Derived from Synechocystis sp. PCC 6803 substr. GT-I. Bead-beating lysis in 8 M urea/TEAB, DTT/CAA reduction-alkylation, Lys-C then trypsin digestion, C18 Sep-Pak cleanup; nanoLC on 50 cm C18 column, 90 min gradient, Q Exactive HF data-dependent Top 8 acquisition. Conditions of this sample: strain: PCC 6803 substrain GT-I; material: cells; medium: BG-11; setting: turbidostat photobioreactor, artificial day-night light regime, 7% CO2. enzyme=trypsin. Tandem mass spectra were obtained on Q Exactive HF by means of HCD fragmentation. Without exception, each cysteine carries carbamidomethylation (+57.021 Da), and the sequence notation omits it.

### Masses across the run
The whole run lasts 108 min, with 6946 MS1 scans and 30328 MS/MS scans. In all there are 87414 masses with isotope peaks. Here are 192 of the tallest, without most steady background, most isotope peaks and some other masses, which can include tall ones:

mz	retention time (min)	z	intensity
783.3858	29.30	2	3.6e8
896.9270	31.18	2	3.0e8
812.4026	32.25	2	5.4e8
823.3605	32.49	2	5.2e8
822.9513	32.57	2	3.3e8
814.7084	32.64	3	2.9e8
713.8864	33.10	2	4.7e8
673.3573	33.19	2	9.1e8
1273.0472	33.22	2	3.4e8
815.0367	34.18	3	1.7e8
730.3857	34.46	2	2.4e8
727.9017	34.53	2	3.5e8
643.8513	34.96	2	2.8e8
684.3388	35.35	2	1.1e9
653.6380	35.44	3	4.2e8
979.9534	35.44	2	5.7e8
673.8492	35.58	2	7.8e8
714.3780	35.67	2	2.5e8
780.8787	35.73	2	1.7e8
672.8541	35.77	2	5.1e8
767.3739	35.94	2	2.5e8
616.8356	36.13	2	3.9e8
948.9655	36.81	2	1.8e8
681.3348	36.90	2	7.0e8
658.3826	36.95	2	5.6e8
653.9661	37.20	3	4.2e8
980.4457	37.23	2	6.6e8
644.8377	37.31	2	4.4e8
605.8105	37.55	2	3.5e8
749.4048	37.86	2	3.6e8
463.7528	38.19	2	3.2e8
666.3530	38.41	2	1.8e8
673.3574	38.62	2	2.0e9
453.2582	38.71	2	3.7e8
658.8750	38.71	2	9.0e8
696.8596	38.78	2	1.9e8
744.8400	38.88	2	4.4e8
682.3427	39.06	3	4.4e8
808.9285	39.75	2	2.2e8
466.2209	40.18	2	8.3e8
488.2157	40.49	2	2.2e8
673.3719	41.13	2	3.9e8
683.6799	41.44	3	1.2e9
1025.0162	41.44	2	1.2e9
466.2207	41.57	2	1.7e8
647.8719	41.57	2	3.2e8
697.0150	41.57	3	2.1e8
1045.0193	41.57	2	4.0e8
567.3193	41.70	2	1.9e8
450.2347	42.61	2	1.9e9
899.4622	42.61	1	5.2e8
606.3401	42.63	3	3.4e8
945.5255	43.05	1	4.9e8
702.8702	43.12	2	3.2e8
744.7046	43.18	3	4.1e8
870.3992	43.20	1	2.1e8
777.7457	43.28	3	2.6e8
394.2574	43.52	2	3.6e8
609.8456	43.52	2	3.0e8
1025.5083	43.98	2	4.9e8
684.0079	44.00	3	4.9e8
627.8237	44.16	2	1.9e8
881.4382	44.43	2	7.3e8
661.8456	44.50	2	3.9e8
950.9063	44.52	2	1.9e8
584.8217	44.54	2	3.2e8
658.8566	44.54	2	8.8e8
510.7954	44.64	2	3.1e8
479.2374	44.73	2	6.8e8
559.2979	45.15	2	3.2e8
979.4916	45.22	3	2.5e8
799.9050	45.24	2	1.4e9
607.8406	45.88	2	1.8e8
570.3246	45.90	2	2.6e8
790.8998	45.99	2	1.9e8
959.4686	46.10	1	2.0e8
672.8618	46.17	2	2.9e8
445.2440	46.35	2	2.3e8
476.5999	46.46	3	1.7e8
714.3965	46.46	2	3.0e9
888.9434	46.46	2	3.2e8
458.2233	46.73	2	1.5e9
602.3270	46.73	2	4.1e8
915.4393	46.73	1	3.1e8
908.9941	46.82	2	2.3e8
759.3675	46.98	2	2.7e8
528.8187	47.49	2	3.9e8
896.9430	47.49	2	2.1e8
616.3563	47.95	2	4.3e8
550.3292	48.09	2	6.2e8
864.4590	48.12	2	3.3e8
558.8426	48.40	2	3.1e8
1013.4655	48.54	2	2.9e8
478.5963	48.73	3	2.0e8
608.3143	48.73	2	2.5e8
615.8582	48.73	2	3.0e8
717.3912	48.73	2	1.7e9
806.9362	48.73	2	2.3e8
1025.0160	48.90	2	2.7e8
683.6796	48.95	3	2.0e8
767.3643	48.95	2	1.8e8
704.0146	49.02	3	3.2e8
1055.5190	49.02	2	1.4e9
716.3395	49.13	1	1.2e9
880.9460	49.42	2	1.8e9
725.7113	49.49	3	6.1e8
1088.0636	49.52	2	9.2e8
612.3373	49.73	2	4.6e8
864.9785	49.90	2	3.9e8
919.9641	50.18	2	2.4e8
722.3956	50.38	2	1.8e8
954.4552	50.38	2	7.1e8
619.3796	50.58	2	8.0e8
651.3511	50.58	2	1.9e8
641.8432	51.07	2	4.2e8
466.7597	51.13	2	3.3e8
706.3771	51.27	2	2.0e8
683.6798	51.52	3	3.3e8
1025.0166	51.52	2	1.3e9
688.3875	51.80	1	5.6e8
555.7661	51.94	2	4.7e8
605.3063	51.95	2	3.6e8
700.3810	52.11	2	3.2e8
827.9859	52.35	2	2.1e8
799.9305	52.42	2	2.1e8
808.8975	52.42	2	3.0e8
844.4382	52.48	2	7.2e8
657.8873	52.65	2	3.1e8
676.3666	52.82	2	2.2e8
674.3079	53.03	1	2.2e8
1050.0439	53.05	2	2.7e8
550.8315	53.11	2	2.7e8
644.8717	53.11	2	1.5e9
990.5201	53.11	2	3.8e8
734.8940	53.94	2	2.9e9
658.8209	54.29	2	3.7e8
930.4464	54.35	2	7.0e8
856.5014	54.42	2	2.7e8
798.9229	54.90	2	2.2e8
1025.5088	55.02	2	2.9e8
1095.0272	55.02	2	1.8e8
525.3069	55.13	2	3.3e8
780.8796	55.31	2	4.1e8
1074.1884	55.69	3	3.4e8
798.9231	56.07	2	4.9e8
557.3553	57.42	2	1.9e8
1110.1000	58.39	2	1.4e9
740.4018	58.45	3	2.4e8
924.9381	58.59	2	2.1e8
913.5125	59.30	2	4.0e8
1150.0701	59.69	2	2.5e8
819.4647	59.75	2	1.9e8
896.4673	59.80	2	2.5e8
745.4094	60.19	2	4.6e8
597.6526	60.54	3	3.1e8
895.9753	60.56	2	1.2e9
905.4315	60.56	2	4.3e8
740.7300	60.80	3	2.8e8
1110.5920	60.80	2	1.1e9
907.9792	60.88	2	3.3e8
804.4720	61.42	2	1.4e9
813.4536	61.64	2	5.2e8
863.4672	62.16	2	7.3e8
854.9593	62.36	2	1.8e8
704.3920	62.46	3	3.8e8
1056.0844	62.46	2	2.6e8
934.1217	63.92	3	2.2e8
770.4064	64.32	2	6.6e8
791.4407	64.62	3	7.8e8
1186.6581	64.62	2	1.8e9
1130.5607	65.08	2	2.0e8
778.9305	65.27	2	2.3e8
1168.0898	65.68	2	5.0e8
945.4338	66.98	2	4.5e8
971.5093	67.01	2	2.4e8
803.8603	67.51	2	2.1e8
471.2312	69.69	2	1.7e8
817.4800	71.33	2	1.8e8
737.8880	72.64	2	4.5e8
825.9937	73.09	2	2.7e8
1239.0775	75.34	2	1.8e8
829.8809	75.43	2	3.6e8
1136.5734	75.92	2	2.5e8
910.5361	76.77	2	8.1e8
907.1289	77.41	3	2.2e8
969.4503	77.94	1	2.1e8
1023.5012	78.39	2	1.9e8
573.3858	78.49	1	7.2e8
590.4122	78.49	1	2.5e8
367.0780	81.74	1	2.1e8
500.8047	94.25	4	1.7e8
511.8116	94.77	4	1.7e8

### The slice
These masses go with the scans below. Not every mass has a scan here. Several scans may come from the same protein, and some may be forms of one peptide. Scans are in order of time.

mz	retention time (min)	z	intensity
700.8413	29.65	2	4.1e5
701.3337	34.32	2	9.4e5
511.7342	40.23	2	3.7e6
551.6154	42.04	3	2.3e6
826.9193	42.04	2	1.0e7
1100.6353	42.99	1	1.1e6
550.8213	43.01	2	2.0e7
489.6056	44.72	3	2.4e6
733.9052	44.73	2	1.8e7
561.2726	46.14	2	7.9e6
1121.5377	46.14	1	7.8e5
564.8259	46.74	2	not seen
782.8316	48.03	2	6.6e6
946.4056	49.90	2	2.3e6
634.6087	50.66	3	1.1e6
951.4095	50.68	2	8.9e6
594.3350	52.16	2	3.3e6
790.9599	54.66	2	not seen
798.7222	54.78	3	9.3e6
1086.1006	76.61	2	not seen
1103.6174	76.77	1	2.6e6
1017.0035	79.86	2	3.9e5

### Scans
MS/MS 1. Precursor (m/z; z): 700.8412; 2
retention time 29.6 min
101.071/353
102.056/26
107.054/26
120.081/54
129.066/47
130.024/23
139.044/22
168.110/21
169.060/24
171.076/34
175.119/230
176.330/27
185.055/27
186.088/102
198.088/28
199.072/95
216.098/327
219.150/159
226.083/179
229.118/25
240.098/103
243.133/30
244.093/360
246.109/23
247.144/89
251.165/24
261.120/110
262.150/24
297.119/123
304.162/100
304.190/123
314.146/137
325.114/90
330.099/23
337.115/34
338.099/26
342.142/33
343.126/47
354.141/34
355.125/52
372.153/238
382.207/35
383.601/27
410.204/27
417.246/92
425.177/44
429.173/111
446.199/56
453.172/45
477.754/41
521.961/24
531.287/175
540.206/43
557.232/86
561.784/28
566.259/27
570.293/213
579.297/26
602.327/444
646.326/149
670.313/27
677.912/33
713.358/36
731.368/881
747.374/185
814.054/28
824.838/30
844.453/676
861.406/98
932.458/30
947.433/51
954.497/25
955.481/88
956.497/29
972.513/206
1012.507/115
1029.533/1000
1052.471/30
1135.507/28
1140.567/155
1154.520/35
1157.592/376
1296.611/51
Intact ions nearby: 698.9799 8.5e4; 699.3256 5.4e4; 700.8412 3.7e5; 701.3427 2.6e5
Peptide call: NEQGQIEANLER
Match confidence: confident, 99%
From: Slr0058 protein (slr0058, Q55149)
Peak assignments: 101.071 [imm. Q], 102.056 [imm. E], 175.119 [y1], 186.088 [int QG], 216.098 [a2], 226.083 [b2-H2O], 243.133 [int IE], 244.093 [b2], 304.162 [y2], 314.146 [int QGQ], 354.141 [b3-H2O], 355.125 [b3-NH3], 372.153 [b3], 417.246 [y3], 429.173 [b4], 477.754 [y8-H2O²⁺], 531.287 [y4], 540.206 [b5-NH3], 557.232 [b5], 570.293 [y10-H2O²⁺], 579.297 [y10²⁺], 602.327 [y5], 670.313 [b6], 713.358 [y6-H2O], 731.368 [y6], 844.453 [y7], 954.497 [y8-H2O], 955.481 [y8-NH3], 972.513 [y8], 1012.507 [y9-NH3], 1029.533 [y9], 1140.567 [y10-NH3], 1157.592 [y10]

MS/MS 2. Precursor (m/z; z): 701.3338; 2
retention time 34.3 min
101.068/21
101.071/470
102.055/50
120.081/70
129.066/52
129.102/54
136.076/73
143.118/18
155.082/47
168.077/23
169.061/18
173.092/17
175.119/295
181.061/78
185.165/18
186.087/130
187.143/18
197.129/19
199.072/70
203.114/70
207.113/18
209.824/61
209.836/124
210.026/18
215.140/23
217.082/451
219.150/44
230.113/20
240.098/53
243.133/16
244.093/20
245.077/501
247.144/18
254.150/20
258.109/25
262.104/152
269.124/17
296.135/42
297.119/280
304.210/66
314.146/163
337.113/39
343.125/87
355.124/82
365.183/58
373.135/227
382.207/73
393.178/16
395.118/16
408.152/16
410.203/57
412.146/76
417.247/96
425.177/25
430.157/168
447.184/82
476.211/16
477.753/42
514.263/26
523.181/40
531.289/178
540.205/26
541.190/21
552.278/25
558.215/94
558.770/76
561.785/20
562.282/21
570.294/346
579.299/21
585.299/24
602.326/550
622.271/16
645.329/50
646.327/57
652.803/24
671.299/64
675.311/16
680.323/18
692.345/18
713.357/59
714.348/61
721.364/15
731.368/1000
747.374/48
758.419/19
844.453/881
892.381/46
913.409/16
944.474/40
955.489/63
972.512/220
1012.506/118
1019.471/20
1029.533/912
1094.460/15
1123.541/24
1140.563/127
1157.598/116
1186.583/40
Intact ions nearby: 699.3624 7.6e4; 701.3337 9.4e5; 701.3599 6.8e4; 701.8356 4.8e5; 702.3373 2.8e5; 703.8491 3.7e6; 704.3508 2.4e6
Compared with scan 1, this peptide measures about 0.99 Da heavier. Recurring here: that scan's y4, y5, y6, y7, y8, y9, y10 and y10²⁺. Shifted by that mass: that scan's b2 to 245.077, b3 to 373.135, b4 to 430.157, b5 to 558.215, b6 to 671.299.
Peptide call: N[+0.9840]EQGQIEANLER
Match confidence: confident, 99%
From: Slr0058 protein (slr0058, Q55149)
Peak assignments: 101.071 [imm. Q], 102.055 [imm. E], 175.119 [y1], 186.087 [int QG], 215.140 [int IE-CO], 217.082 [a2], 230.113 [int EQ-CO], 240.098 [int EQ-H2O], 243.133 [int IE], 245.077 [b2], 258.109 [int EQ], 314.146 [int QGQ], 355.124 [b3-H2O], 373.135 [b3], 412.146 [b4-H2O], 417.247 [y3], 430.157 [b4], 477.753 [y8-H2O²⁺], 514.263 [y4-NH3], 531.289 [y4], 540.205 [b5-H2O], 541.190 [b5-NH3], 558.215 [b5], 570.294 [y10-H2O²⁺], 579.299 [y10²⁺], 585.299 [y5-NH3], 602.326 [y5], 671.299 [b6], 713.357 [y6-H2O], 714.348 [y6-NH3], 731.368 [y6], 844.453 [y7], 955.489 [y8-NH3], 972.512 [y8], 1012.506 [y9-NH3], 1029.533 [y9], 1140.563 [y10-NH3], 1157.598 [y10]

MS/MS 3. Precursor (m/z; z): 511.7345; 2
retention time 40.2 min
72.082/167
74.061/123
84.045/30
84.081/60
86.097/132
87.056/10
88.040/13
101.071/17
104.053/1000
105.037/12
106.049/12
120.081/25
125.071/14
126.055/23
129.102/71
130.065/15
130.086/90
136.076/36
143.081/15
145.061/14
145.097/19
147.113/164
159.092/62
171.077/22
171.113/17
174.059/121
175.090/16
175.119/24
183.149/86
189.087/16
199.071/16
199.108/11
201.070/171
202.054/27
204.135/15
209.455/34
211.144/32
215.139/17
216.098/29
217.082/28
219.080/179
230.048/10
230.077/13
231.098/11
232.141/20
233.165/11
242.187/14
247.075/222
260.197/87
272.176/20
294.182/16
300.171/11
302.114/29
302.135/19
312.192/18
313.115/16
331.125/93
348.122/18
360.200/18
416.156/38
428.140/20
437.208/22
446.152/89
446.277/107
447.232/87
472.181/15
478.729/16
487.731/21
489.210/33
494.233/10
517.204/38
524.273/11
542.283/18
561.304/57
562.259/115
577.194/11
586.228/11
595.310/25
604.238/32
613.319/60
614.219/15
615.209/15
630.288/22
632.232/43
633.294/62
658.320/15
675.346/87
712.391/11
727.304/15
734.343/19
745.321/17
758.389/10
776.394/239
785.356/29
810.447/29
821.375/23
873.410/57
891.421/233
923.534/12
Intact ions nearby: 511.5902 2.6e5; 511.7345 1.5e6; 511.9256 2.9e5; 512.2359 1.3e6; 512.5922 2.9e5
Peptide call: MDTNDWLK
Match confidence: confident, 99%
From: Slr0058 protein (slr0058, Q55149)
Peak assignments: 74.061 [imm. T], 84.081 [imm. K-NH3], 86.097 [imm. L/I], 87.056 [imm. N], 88.040 [imm. D], 104.053 [imm. M], 129.102 [y1-H2O], 130.086 [y1-NH3], 147.113 [y1], 159.092 [imm. W], 189.087 [int DT-CO], 199.071 [int DT-H2O], 216.098 [int TN], 217.082 [int DT], 219.080 [a2], 230.077 [int ND], 242.187 [y2-H2O], 247.075 [b2], 260.197 [y2], 272.176 [int WL-CO], 300.171 [int WL], 302.114 [int DW], 313.115 [int DTN-H2O], 331.125 [int DTN], 348.122 [b3], 416.156 [int NDW], 437.208 [y7-H2O²⁺], 446.152 [int DTND], 446.277 [y3], 517.204 [int TNDW], 561.304 [y4], 577.194 [b5], 658.320 [y5-NH3], 675.346 [y5], 758.389 [y6-H2O], 776.394 [y6], 873.410 [y7-H2O], 891.421 [y7]

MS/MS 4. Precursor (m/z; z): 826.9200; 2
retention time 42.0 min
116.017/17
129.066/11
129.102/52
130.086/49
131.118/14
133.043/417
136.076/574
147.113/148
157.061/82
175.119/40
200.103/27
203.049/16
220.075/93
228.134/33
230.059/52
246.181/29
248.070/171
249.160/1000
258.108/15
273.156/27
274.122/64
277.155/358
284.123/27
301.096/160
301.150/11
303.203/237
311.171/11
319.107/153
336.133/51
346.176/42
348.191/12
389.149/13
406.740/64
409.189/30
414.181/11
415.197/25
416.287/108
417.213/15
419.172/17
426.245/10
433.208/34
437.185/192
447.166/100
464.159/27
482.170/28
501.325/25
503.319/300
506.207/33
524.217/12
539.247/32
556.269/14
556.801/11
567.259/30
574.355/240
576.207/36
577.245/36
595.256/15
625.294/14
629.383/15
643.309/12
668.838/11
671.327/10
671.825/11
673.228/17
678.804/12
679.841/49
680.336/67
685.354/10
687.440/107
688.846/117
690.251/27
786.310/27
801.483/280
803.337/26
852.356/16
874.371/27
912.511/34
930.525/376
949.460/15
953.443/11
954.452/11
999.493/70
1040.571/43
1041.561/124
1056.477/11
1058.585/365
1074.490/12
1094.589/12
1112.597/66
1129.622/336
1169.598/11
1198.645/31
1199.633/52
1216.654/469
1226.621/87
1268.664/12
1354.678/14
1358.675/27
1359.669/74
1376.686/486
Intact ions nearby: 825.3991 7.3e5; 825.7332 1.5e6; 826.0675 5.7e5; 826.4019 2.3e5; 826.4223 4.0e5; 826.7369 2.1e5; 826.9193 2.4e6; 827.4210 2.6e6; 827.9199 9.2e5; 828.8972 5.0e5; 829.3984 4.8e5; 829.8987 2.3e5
Peptide call: YICSAQENLASLGVK
Match confidence: confident, 99%
From: Beta-ketoacyl-[acyl-carrier-protein] synthase III (fabH, P73951)
Peak assignments: 129.102 [y1-H2O], 130.086 [y1-NH3], 133.043 [imm. C(cam)], 136.076 [imm. Y], 147.113 [y1], 200.103 [int AQ], 220.075 [int CS-CO], 228.134 [int NL], 230.059 [int CS-H2O], 246.181 [y2], 248.070 [int CS], 249.160 [a2], 258.108 [int QE], 274.122 [int IC], 277.155 [b2], 301.096 [int CSA-H2O], 303.203 [y3], 319.107 [int CSA], 409.189 [a3], 416.287 [y4], 419.172 [b3-H2O], 437.185 [b3], 447.166 [int CSAQ], 503.319 [y5], 506.207 [b4-H2O], 524.217 [b4], 556.801 [y11-NH3²⁺], 567.259 [a5], 574.355 [y6], 577.245 [b5-H2O], 595.256 [b5], 679.841 [y13-H2O²⁺], 680.336 [y13-NH3²⁺], 687.440 [y7], 688.846 [y13²⁺], 801.483 [y8], 852.356 [b7], 912.511 [y9-H2O], 930.525 [y9], 1040.571 [y10-H2O], 1041.561 [y10-NH3], 1058.585 [y10], 1112.597 [y11-NH3], 1129.622 [y11], 1198.645 [y12-H2O], 1199.633 [y12-NH3], 1216.654 [y12], 1358.675 [y13-H2O], 1359.669 [y13-NH3], 1376.686 [y13]

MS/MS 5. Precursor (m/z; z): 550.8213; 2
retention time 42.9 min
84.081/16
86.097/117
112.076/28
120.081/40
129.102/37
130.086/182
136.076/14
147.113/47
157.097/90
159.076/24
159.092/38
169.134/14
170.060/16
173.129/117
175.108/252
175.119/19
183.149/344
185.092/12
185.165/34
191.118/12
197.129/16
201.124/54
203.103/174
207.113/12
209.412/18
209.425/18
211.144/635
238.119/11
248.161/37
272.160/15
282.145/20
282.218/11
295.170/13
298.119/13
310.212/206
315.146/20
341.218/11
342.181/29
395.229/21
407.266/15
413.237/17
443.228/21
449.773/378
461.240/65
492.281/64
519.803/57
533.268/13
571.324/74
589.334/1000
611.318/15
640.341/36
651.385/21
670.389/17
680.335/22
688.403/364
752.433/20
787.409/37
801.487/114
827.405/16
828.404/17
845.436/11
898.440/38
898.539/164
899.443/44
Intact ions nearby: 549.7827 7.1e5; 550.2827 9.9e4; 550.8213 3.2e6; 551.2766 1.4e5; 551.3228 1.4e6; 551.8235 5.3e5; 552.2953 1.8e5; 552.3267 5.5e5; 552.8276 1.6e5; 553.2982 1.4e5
Peptide call: TTPLVPPFTK
Match confidence: confident, 99%
From: Sll0781 protein (sll0781, Q55953)
Peak assignments: 84.081 [imm. K-NH3], 86.097 [imm. L/I], 120.081 [imm. F], 129.102 [y1-H2O], 130.086 [y1-NH3], 147.113 [y1], 169.134 [int VP-CO], 175.108 [a2], 183.149 [int PL-CO], 185.092 [b2-H2O], 197.129 [int VP], 203.103 [b2], 211.144 [int PL], 248.161 [y2], 272.160 [a3], 282.145 [b3-H2O], 295.170 [y5²⁺], 310.212 [int PLV], 342.181 [int PPF], 395.229 [y3], 407.266 [int PLVP], 413.237 [b4], 443.228 [int PPFT], 449.773 [y8²⁺], 492.281 [y4], 571.324 [y5-H2O], 589.334 [y5], 651.385 [int PLVPPF], 670.389 [y6-H2O], 688.403 [y6], 801.487 [y7], 898.539 [y8]

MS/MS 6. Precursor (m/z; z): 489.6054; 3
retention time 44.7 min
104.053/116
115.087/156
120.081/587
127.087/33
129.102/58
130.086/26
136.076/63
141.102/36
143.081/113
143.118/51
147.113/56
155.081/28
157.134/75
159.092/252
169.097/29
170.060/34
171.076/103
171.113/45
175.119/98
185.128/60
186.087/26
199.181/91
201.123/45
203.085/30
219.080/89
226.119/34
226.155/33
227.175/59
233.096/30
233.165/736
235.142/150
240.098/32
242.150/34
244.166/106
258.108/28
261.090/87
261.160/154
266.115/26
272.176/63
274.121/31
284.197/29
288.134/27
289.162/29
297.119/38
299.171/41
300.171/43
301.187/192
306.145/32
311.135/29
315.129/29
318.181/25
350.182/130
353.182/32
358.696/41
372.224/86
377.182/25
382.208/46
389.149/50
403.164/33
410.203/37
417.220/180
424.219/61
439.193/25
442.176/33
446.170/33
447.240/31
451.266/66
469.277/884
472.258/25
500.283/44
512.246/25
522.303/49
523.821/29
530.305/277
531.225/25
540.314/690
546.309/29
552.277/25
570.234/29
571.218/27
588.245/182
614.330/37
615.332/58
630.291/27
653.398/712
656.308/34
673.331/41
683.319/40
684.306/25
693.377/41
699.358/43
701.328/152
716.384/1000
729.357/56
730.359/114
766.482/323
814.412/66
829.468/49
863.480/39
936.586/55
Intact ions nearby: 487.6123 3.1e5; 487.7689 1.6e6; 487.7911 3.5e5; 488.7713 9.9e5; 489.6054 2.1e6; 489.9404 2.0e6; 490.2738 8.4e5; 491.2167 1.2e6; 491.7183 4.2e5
Peptide call: AAMEQGLLLAPAGPK
Match confidence: confident, 99%
From: Acetylornithine aminotransferase (argD, P73133)
Peak assignments: 104.053 [imm. M], 115.087 [a2], 127.087 [int GP-CO], 129.102 [y1-H2O], 130.086 [y1-NH3], 141.102 [int AP-CO], 143.081 [b2], 143.118 [int GL-CO], 147.113 [y1], 155.081 [int GP], 157.134 [int LA-CO], 169.097 [int AP], 171.113 [int GL], 185.128 [int LA], 186.087 [int QG], 199.181 [int LL-CO], 203.085 [int AM], 226.119 [int PAG], 226.155 [y2-H2O], 227.175 [int LL], 233.096 [int ME-CO], 235.142 [y5²⁺], 240.098 [int EQ-H2O], 244.166 [y2], 258.108 [int EQ], 261.090 [int ME], 274.121 [b3], 284.197 [int GLL], 297.119 [int EQG-H2O], 299.171 [int QGL], 301.187 [y3], 315.129 [int EQG], 372.224 [y4], 389.149 [int MEQ], 403.164 [b4], 446.170 [int MEQG], 469.277 [y5], 531.225 [b5], 540.314 [y6], 570.234 [b6-H2O], 571.218 [b6-NH3], 588.245 [b6], 653.398 [y7], 673.331 [a7], 683.319 [b7-H2O], 684.306 [b7-NH3], 701.328 [b7], 766.482 [y8], 814.412 [b8], 936.586 [y10]

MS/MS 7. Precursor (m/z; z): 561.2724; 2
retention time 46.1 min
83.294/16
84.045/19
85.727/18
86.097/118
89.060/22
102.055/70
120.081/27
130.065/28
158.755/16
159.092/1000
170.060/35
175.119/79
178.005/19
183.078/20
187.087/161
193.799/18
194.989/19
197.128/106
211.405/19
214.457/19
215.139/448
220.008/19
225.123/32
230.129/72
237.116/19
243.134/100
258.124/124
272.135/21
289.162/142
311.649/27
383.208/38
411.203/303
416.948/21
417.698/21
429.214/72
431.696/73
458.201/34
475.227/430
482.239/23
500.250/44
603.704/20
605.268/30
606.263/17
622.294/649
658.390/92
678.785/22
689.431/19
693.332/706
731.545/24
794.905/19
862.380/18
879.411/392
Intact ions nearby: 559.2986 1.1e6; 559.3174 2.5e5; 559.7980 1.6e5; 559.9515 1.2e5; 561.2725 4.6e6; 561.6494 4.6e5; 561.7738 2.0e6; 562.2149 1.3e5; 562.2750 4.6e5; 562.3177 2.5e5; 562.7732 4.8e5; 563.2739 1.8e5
Peptide call: ELWAFGENR
Match confidence: confident, 99%
From: Sll0781 protein (sll0781, Q55953)
Peak assignments: 84.045 [imm. E-H2O], 86.097 [imm. L/I], 102.055 [a1], 120.081 [imm. F], 159.092 [imm. W], 175.119 [y1], 215.139 [a2], 225.123 [b2-H2O], 230.129 [int WA-CO], 243.134 [b2], 258.124 [int WA], 272.135 [y2-NH3], 289.162 [y2], 311.649 [y5²⁺], 411.203 [b3-H2O], 429.214 [b3], 431.696 [y7-NH3²⁺], 458.201 [y4-NH3], 475.227 [y4], 482.239 [b4-H2O], 500.250 [b4], 605.268 [y5-NH3], 622.294 [y5], 693.332 [y6], 862.380 [y7-NH3], 879.411 [y7]

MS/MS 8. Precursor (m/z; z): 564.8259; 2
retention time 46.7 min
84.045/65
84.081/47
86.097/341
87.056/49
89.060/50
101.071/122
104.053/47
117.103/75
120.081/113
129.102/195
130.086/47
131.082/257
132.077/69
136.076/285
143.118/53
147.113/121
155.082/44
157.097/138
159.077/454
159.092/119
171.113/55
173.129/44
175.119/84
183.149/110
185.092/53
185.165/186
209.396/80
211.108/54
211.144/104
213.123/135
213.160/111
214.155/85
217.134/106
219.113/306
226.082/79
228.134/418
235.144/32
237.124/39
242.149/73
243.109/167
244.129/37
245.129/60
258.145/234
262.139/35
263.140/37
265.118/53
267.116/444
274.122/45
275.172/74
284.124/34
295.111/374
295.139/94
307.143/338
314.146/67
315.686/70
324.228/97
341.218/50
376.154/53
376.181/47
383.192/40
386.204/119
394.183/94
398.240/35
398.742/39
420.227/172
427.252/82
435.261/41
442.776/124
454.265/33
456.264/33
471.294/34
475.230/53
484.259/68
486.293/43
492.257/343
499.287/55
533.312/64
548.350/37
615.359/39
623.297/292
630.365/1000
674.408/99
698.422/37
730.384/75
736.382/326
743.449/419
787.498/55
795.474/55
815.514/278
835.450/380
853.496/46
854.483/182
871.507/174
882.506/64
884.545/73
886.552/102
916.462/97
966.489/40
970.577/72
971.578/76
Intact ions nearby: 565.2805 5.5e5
Peptide call: SAVQLPLLCK
Match confidence: confident, 99%
From: Indole-3-glycerol phosphate synthase (trpC, Q55508)
Peak assignments: 84.045 [imm. Q-NH3], 84.081 [imm. K-NH3], 86.097 [imm. L/I], 101.071 [imm. Q], 129.102 [y1-H2O], 130.086 [y1-NH3], 131.082 [a2], 147.113 [y1], 159.077 [b2], 258.145 [b3], 307.143 [y2], 315.686 [y5²⁺], 324.228 [int LPL], 341.218 [int VQL], 386.204 [b4], 420.227 [y3], 471.294 [a5], 484.259 [int PLLC], 499.287 [b5], 533.312 [y4], 630.365 [y5], 743.449 [y6], 854.483 [y7-NH3], 871.507 [y7], 970.577 [y8], 971.578 [y8 iso1]
Probable second peptide in the scan: YMVLMPYGR, charge 2, m/z 565.28; its peaks: 175.119 [y1], 295.111 [b2], 492.257 [y4], 623.297 [y5], 736.382 [y6], 835.450 [y7], 966.489 [y8]

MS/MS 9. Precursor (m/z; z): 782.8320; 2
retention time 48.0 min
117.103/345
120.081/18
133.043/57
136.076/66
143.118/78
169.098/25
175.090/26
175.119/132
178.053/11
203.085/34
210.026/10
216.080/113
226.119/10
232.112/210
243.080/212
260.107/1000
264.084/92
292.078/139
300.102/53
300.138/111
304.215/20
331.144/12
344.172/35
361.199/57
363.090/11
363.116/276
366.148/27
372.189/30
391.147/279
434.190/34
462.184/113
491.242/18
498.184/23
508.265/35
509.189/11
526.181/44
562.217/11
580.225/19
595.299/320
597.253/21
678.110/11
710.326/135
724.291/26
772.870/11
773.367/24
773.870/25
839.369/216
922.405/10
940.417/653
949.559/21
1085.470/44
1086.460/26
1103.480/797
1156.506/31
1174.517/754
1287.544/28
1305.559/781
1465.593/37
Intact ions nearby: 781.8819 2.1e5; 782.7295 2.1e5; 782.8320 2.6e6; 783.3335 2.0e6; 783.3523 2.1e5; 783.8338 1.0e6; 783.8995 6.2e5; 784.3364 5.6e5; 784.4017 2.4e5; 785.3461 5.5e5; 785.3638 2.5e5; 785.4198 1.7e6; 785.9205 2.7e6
Peptide call: VCMAYTEDSFWR
Match confidence: confident, 99%
From: Sll0781 protein (sll0781, Q55953)
Peak assignments: 120.081 [imm. F], 133.043 [imm. C(cam)], 136.076 [imm. Y], 175.090 [int MA-CO], 175.119 [y1], 203.085 [int MA], 232.112 [a2], 260.107 [b2], 264.084 [int CM-CO], 292.078 [int CM], 344.172 [y2-NH3], 361.199 [y2], 363.116 [int CMA], 366.148 [int MAY], 391.147 [b3], 434.190 [a4], 462.184 [b4], 491.242 [y3-NH3], 508.265 [y3], 509.189 [int YTED], 526.181 [int CMAY], 595.299 [y4], 710.326 [y5], 724.291 [y11-H2O²⁺], 839.369 [y6], 922.405 [y7-H2O], 940.417 [y7], 1085.470 [y8-H2O], 1086.460 [y8-NH3], 1103.480 [y8], 1156.506 [y9-H2O], 1174.517 [y9], 1287.544 [y10-H2O], 1305.559 [y10], 1465.593 [y11]

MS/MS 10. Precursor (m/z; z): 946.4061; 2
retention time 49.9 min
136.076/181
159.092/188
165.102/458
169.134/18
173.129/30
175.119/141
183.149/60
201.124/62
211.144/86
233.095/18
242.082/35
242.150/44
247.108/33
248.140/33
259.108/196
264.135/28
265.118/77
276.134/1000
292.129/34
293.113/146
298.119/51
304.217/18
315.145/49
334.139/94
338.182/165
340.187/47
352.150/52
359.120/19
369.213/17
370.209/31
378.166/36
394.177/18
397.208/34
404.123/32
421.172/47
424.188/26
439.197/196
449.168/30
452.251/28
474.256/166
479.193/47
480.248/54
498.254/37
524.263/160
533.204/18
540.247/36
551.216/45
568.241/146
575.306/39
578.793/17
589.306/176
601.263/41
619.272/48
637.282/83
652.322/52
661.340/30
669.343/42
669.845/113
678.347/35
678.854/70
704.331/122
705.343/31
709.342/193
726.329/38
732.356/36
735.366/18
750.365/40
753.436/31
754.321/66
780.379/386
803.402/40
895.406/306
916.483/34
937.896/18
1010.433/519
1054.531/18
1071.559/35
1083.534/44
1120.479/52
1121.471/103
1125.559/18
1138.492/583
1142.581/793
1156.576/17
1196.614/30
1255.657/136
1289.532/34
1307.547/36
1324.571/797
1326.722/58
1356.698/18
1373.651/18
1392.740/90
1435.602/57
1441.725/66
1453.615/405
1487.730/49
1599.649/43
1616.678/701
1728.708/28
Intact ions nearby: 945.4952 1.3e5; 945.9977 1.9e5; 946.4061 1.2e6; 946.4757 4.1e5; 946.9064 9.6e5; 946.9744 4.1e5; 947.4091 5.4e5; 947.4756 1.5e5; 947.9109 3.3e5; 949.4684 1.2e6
Peptide call: FQYEWQDDAGQWYR
Match confidence: confident, 99%
From: Sll0781 protein (sll0781, Q55953)
Peak assignments: 136.076 [imm. Y], 159.092 [imm. W], 175.119 [y1], 248.140 [a2], 259.108 [b2-NH3], 264.135 [int QY-CO], 265.118 [int YE-CO], 276.134 [b2], 292.129 [int QY], 293.113 [int YE], 315.145 [int WQ], 338.182 [y2], 359.120 [int QDD], 421.172 [int QYE], 439.197 [b3], 479.193 [int YEW], 524.263 [y3], 540.247 [a4], 551.216 [b4-NH3], 568.241 [b4], 652.322 [y4], 709.342 [y5], 726.329 [a5], 754.321 [b5], 780.379 [y6], 895.406 [y7], 937.896 [precursor-NH3²⁺], 1010.433 [y8], 1120.479 [y9-H2O], 1121.471 [y9-NH3], 1138.492 [y9], 1307.547 [y10-NH3], 1324.571 [y10], 1435.602 [y11-H2O], 1453.615 [y11], 1599.649 [y12-NH3], 1616.678 [y12]

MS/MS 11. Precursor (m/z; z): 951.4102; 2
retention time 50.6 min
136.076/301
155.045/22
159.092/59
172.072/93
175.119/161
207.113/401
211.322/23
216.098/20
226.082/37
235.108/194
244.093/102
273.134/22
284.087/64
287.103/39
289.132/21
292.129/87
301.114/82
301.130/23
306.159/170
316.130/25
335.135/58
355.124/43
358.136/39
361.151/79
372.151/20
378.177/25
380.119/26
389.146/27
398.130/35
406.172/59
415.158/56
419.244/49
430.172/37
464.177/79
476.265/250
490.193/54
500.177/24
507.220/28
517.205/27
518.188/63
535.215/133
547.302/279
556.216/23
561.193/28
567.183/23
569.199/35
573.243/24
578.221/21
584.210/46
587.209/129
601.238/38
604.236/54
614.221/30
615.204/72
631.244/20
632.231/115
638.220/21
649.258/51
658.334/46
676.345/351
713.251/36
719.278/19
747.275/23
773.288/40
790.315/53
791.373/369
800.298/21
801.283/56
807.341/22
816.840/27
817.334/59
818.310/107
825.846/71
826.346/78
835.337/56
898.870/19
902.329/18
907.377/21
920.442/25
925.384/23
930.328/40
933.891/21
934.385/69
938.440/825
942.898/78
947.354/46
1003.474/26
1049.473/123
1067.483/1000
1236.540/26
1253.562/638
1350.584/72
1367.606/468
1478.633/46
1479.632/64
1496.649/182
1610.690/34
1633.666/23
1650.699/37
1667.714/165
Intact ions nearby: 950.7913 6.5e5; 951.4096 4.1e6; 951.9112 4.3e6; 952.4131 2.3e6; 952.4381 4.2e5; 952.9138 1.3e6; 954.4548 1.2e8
Peptide call: AYGNENWEFDEAGLMR
Match confidence: confident, 99%
From: Sll0781 protein (sll0781, Q55953)
Peak assignments: 136.076 [imm. Y], 159.092 [imm. W], 172.072 [int GN], 175.119 [y1], 207.113 [a2], 216.098 [int NE-CO], 226.082 [int NE-H2O], 235.108 [b2], 244.093 [int NE], 273.134 [int NW-CO], 289.132 [y2-NH3], 292.129 [b3], 301.114 [int GNE], 301.130 [int NW], 306.159 [y2], 316.130 [int WE], 335.135 [int YGN], 358.136 [int NEN], 378.177 [a4], 389.146 [b4-NH3], 406.172 [b4], 415.158 [int GNEN], 419.244 [y3], 430.172 [int ENW], 464.177 [int YGNE], 476.265 [y4], 507.220 [a5], 517.205 [b5-H2O], 518.188 [b5-NH3], 535.215 [b5], 547.302 [y5], 578.221 [int WEFD], 631.244 [b6-H2O], 632.231 [b6-NH3], 649.258 [b6], 658.334 [y6-H2O], 676.345 [y6], 791.373 [y7], 807.341 [a7], 817.334 [b7-H2O], 818.310 [b7-NH3], 825.846 [y14-NH3²⁺], 826.346 [y14-NH3²⁺ iso1], 835.337 [b7], 907.377 [y15-NH3²⁺], 938.440 [y8], 942.898 [precursor-NH3²⁺], 947.354 [b8-NH3], 1049.473 [y9-H2O], 1067.483 [y9], 1236.540 [y10-NH3], 1253.562 [y10], 1350.584 [y11-NH3], 1367.606 [y11], 1478.633 [y12-H2O], 1479.632 [y12-NH3], 1496.649 [y12], 1610.690 [y13], 1650.699 [y14-NH3], 1667.714 [y14]

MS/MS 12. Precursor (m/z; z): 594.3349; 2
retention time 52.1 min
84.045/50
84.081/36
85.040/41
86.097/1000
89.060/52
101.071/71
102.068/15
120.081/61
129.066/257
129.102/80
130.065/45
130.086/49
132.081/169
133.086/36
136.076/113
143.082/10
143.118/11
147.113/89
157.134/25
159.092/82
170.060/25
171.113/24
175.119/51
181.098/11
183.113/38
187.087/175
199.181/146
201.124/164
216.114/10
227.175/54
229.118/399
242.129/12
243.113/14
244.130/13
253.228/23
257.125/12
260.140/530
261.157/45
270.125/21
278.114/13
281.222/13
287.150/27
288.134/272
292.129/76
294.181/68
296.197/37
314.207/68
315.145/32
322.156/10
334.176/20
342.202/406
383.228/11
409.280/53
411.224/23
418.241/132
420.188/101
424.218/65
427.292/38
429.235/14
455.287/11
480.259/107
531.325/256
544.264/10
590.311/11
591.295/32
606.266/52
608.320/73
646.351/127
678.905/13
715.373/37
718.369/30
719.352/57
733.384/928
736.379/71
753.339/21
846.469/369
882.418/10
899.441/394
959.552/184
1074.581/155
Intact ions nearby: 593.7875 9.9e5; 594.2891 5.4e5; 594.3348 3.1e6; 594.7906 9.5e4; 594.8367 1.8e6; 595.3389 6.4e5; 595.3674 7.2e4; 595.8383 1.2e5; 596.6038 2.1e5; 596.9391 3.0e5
Peptide call: IDLISDLGSVR
Match confidence: confident, 99%
From: Slr0667 protein (slr0667, P74584)
Peak assignments: 86.097 [imm. L/I], 143.118 [int LG-CO], 171.113 [int LG], 175.119 [y1], 199.181 [int LI-CO], 201.124 [a2], 227.175 [int LI], 229.118 [b2], 244.130 [int GSV], 314.207 [a3], 342.202 [b3], 418.241 [y4], 427.292 [a4], 429.235 [int DLIS], 455.287 [b4], 531.325 [y5], 646.351 [y6], 715.373 [y7-H2O], 733.384 [y7], 846.469 [y8], 959.552 [y9], 1074.581 [y10]
Probable second peptide in the scan: TWYQQWFK, charge 2, m/z 593.79; its peaks: 147.113 [y1], 288.134 [b2], 294.181 [y2], 480.259 [y3], 608.320 [y4], 736.379 [y5], 899.441 [y6]

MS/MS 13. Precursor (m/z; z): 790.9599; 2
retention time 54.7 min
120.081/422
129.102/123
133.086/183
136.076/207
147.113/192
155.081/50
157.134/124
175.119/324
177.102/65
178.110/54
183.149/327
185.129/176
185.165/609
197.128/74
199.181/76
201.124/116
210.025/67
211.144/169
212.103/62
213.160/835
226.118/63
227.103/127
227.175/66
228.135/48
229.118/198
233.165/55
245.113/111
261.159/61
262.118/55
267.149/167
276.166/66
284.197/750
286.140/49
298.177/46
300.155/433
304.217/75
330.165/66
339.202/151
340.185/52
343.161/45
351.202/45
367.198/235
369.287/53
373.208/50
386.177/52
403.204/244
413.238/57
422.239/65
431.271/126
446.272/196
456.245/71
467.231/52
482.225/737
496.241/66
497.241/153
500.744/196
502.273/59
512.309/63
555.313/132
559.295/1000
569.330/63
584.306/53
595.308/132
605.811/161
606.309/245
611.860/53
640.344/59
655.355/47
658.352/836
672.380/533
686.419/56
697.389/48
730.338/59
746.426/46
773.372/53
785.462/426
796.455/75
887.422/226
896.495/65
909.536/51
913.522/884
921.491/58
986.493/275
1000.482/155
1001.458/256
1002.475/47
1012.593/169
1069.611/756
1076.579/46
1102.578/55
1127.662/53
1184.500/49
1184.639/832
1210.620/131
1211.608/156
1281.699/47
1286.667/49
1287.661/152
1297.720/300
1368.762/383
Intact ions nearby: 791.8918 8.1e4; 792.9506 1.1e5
Peptide call: VLALDGVQLIGVNNR
Match confidence: confident, 99%
From: Indole-3-glycerol phosphate synthase (trpC, Q55508)
Peak assignments: 157.134 [int LA-CO], 175.119 [y1], 185.129 [int LA], 185.165 [a2], 199.181 [int LI-CO], 201.124 [int LD-CO], 213.160 [b2], 227.175 [int LI], 228.135 [int VQ], 229.118 [int LD], 284.197 [b3], 286.140 [int LDG], 300.155 [int ALD], 386.177 [y3-NH3], 403.204 [y3], 413.238 [int LALD], 502.273 [y4], 512.309 [b5], 559.295 [y5], 569.330 [b6], 584.306 [y11-NH3²⁺], 655.355 [y6-NH3], 672.380 [y6], 785.462 [y7], 796.455 [b8], 896.495 [y8-NH3], 909.536 [b9], 913.522 [y8], 1012.593 [y9], 1069.611 [y10], 1184.639 [y11], 1297.720 [y12], 1368.762 [y13]

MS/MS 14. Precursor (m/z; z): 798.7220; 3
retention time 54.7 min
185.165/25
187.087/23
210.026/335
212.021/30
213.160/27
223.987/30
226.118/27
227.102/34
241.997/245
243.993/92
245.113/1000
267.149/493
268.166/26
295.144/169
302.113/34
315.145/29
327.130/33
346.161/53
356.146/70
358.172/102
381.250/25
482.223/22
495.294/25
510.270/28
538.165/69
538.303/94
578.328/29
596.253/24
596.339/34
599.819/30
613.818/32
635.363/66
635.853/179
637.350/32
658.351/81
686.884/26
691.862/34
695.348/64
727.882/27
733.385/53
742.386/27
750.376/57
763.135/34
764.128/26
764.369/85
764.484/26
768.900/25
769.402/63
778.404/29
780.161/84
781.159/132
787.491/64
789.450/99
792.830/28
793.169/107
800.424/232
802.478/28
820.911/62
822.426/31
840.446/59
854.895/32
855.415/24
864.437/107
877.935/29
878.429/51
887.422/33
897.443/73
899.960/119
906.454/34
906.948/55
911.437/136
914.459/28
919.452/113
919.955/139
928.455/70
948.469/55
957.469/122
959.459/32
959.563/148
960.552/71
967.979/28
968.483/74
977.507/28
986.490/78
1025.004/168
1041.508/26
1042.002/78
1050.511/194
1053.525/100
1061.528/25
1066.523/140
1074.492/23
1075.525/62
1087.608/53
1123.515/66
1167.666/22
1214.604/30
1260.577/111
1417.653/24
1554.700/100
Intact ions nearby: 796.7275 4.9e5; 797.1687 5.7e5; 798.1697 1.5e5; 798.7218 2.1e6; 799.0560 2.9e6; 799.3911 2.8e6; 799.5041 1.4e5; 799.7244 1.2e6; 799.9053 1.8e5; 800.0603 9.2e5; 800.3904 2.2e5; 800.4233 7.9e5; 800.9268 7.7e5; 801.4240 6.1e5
Peptide call: FFWDAPGDRPLDHPGLINTPE
Match confidence: confident, 99%
From: Sll0781 protein (sll0781, Q55953)
Peak assignments: 226.118 [int APG], 227.102 [y2-H2O], 245.113 [y2], 267.149 [a2], 268.166 [int PGL], 295.144 [b2], 302.113 [int WD], 346.161 [y3], 381.250 [int PGLI], 495.294 [int PGLIN], 596.253 [b4], 596.339 [int PGLINT], 778.404 [y14-H2O²⁺], 840.446 [y8], 854.895 [b15²⁺], 864.437 [y16²⁺], 899.960 [y17²⁺], 911.437 [b16²⁺], 948.469 [y18-H2O²⁺], 957.469 [y18²⁺], 959.459 [b17-NH3²⁺], 967.979 [b17²⁺], 977.507 [y9], 1025.004 [b18²⁺], 1041.508 [y19-H2O²⁺], 1042.002 [y19-NH3²⁺], 1050.511 [y19²⁺], 1066.523 [b19-H2O²⁺], 1075.525 [b19²⁺], 1417.653 [b12], 1554.700 [b13]

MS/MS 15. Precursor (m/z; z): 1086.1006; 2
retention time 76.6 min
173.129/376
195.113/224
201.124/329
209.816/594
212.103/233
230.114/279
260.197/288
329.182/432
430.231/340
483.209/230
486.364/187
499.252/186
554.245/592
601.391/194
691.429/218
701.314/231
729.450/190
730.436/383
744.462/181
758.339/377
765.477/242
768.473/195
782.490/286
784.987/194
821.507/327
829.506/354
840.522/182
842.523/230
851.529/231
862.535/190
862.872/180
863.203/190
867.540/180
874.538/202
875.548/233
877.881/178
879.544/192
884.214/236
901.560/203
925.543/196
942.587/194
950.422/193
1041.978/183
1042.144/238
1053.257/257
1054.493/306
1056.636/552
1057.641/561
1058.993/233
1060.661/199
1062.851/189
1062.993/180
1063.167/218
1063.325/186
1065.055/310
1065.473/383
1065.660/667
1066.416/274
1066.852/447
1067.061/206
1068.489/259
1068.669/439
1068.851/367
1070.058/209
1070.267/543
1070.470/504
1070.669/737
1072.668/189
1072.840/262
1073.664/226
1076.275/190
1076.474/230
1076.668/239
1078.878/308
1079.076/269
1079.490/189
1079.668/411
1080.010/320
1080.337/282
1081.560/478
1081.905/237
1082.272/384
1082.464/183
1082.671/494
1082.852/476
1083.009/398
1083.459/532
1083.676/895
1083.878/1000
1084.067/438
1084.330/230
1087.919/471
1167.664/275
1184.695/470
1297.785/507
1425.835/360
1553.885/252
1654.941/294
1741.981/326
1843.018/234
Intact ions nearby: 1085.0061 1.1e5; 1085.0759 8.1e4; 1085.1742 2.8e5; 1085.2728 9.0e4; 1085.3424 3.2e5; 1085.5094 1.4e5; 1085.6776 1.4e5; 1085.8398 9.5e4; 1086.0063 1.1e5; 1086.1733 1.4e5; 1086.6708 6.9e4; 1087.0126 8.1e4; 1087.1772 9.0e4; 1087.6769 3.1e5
Peptide call: SIQTSTQQLQNLVEDLLLK
Match confidence: confident, 99%
From: histidine kinase (slr2099, P73927)
Peak assignments: 173.129 [a2], 201.124 [b2], 260.197 [y2], 329.182 [b3], 430.231 [b4], 486.364 [y4], 499.252 [b5-H2O], 601.391 [y5], 730.436 [y6], 829.506 [y7], 942.587 [y8], 1056.636 [y9], 1057.641 [y9 iso1], 1167.664 [y10-NH3], 1184.695 [y10], 1297.785 [y11], 1425.835 [y12], 1553.885 [y13], 1654.941 [y14], 1741.981 [y15], 1843.018 [y16]

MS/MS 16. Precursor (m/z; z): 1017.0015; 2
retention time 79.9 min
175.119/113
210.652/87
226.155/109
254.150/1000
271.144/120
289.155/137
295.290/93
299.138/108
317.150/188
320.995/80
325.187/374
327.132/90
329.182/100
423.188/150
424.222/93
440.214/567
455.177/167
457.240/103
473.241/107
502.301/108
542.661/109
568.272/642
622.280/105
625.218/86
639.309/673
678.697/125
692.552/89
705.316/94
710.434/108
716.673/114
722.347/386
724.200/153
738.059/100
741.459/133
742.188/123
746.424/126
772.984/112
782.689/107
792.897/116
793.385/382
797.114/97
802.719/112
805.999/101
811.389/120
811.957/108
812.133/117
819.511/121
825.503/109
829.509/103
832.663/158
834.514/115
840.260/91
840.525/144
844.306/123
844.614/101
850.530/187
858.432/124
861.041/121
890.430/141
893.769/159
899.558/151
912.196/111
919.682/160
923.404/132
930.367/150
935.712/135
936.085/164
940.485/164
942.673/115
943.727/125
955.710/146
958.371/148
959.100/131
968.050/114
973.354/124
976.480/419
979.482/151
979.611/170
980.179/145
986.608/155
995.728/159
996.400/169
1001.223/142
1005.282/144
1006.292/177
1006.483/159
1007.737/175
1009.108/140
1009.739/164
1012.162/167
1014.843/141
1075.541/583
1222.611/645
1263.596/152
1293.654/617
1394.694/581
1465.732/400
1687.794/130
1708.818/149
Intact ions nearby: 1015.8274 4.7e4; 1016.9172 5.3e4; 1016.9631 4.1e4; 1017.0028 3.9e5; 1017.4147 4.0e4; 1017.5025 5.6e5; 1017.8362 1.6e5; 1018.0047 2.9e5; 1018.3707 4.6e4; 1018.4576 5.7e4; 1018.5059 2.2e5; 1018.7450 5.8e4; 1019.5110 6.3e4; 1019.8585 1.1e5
Peptide call: [+26.0157]-INADQATAFVDDLMNQIK
Match confidence: fairly confident, 90%
From: Slr0058 protein (slr0058, Q55149)
Peak assignments: 226.155 [a2], 254.150 [b2], 325.187 [b3], 423.188 [b4-NH3], 440.214 [b4], 502.301 [y4], 568.272 [b5], 622.280 [b6-NH3], 639.309 [b6], 722.347 [b7-H2O], 746.424 [y6], 793.385 [b8-H2O], 811.389 [b8], 890.430 [y16²⁺], 976.480 [y8], 1075.541 [y9], 1222.611 [y10], 1293.654 [y11], 1394.694 [y12], 1465.732 [y13], 1708.818 [y15]

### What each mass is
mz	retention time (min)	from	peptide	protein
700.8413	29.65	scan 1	NEQGQIEANLER	Slr0058 protein (Q55149)
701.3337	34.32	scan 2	N[+0.9840]EQGQIEANLER	Slr0058 protein (Q55149)
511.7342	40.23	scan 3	MDTNDWLK	Slr0058 protein (Q55149)
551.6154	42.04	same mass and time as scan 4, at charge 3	YICSAQENLASLGVK	fabH
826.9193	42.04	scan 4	YICSAQENLASLGVK	fabH
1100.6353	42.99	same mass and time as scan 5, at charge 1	TTPLVPPFTK	Sll0781 protein (Q55953)
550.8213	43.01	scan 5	TTPLVPPFTK	Sll0781 protein (Q55953)
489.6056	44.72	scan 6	AAMEQGLLLAPAGPK	argD
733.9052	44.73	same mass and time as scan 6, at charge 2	AAMEQGLLLAPAGPK	argD
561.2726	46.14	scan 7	ELWAFGENR	Sll0781 protein (Q55953)
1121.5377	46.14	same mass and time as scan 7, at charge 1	ELWAFGENR	Sll0781 protein (Q55953)
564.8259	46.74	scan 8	SAVQLPLLCK	trpC
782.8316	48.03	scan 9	VCMAYTEDSFWR	Sll0781 protein (Q55953)
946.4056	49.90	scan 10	FQYEWQDDAGQWYR	Sll0781 protein (Q55953)
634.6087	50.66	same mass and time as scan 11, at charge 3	AYGNENWEFDEAGLMR	Sll0781 protein (Q55953)
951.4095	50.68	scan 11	AYGNENWEFDEAGLMR	Sll0781 protein (Q55953)
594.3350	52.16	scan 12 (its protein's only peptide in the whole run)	IDLISDLGSVR	Slr0667 protein (P74584) (rests on one peptide)
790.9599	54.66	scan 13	VLALDGVQLIGVNNR	trpC
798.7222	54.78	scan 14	FFWDAPGDRPLDHPGLINTPE	Sll0781 protein (Q55953)
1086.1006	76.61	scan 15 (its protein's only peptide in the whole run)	SIQTSTQQLQNLVEDLLLK	histidine kinase (P73927) (rests on one peptide)
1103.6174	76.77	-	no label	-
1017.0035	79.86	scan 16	[+26.0157]-INADQATAFVDDLMNQIK	Slr0058 protein (Q55149)

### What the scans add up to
- Scans 1, 2, 3 and 16: 3 peptides of Slr0058 protein (slr0058, Q55149). These scans cover residues 36-43 and 73-102 of its 142 residues.
- Scans 5, 7, 9, 10, 11 and 14: 6 peptides of Sll0781 protein (sll0781, Q55953). These scans cover residues 2-11, 33-44, 75-83, 88-117 and 135-155 of its 155 residues.
- Scans 8 and 13: 2 peptides of Indole-3-glycerol phosphate synthase (trpC, Q55508). These scans cover residues 137-146 and 205-219 of its 295 residues.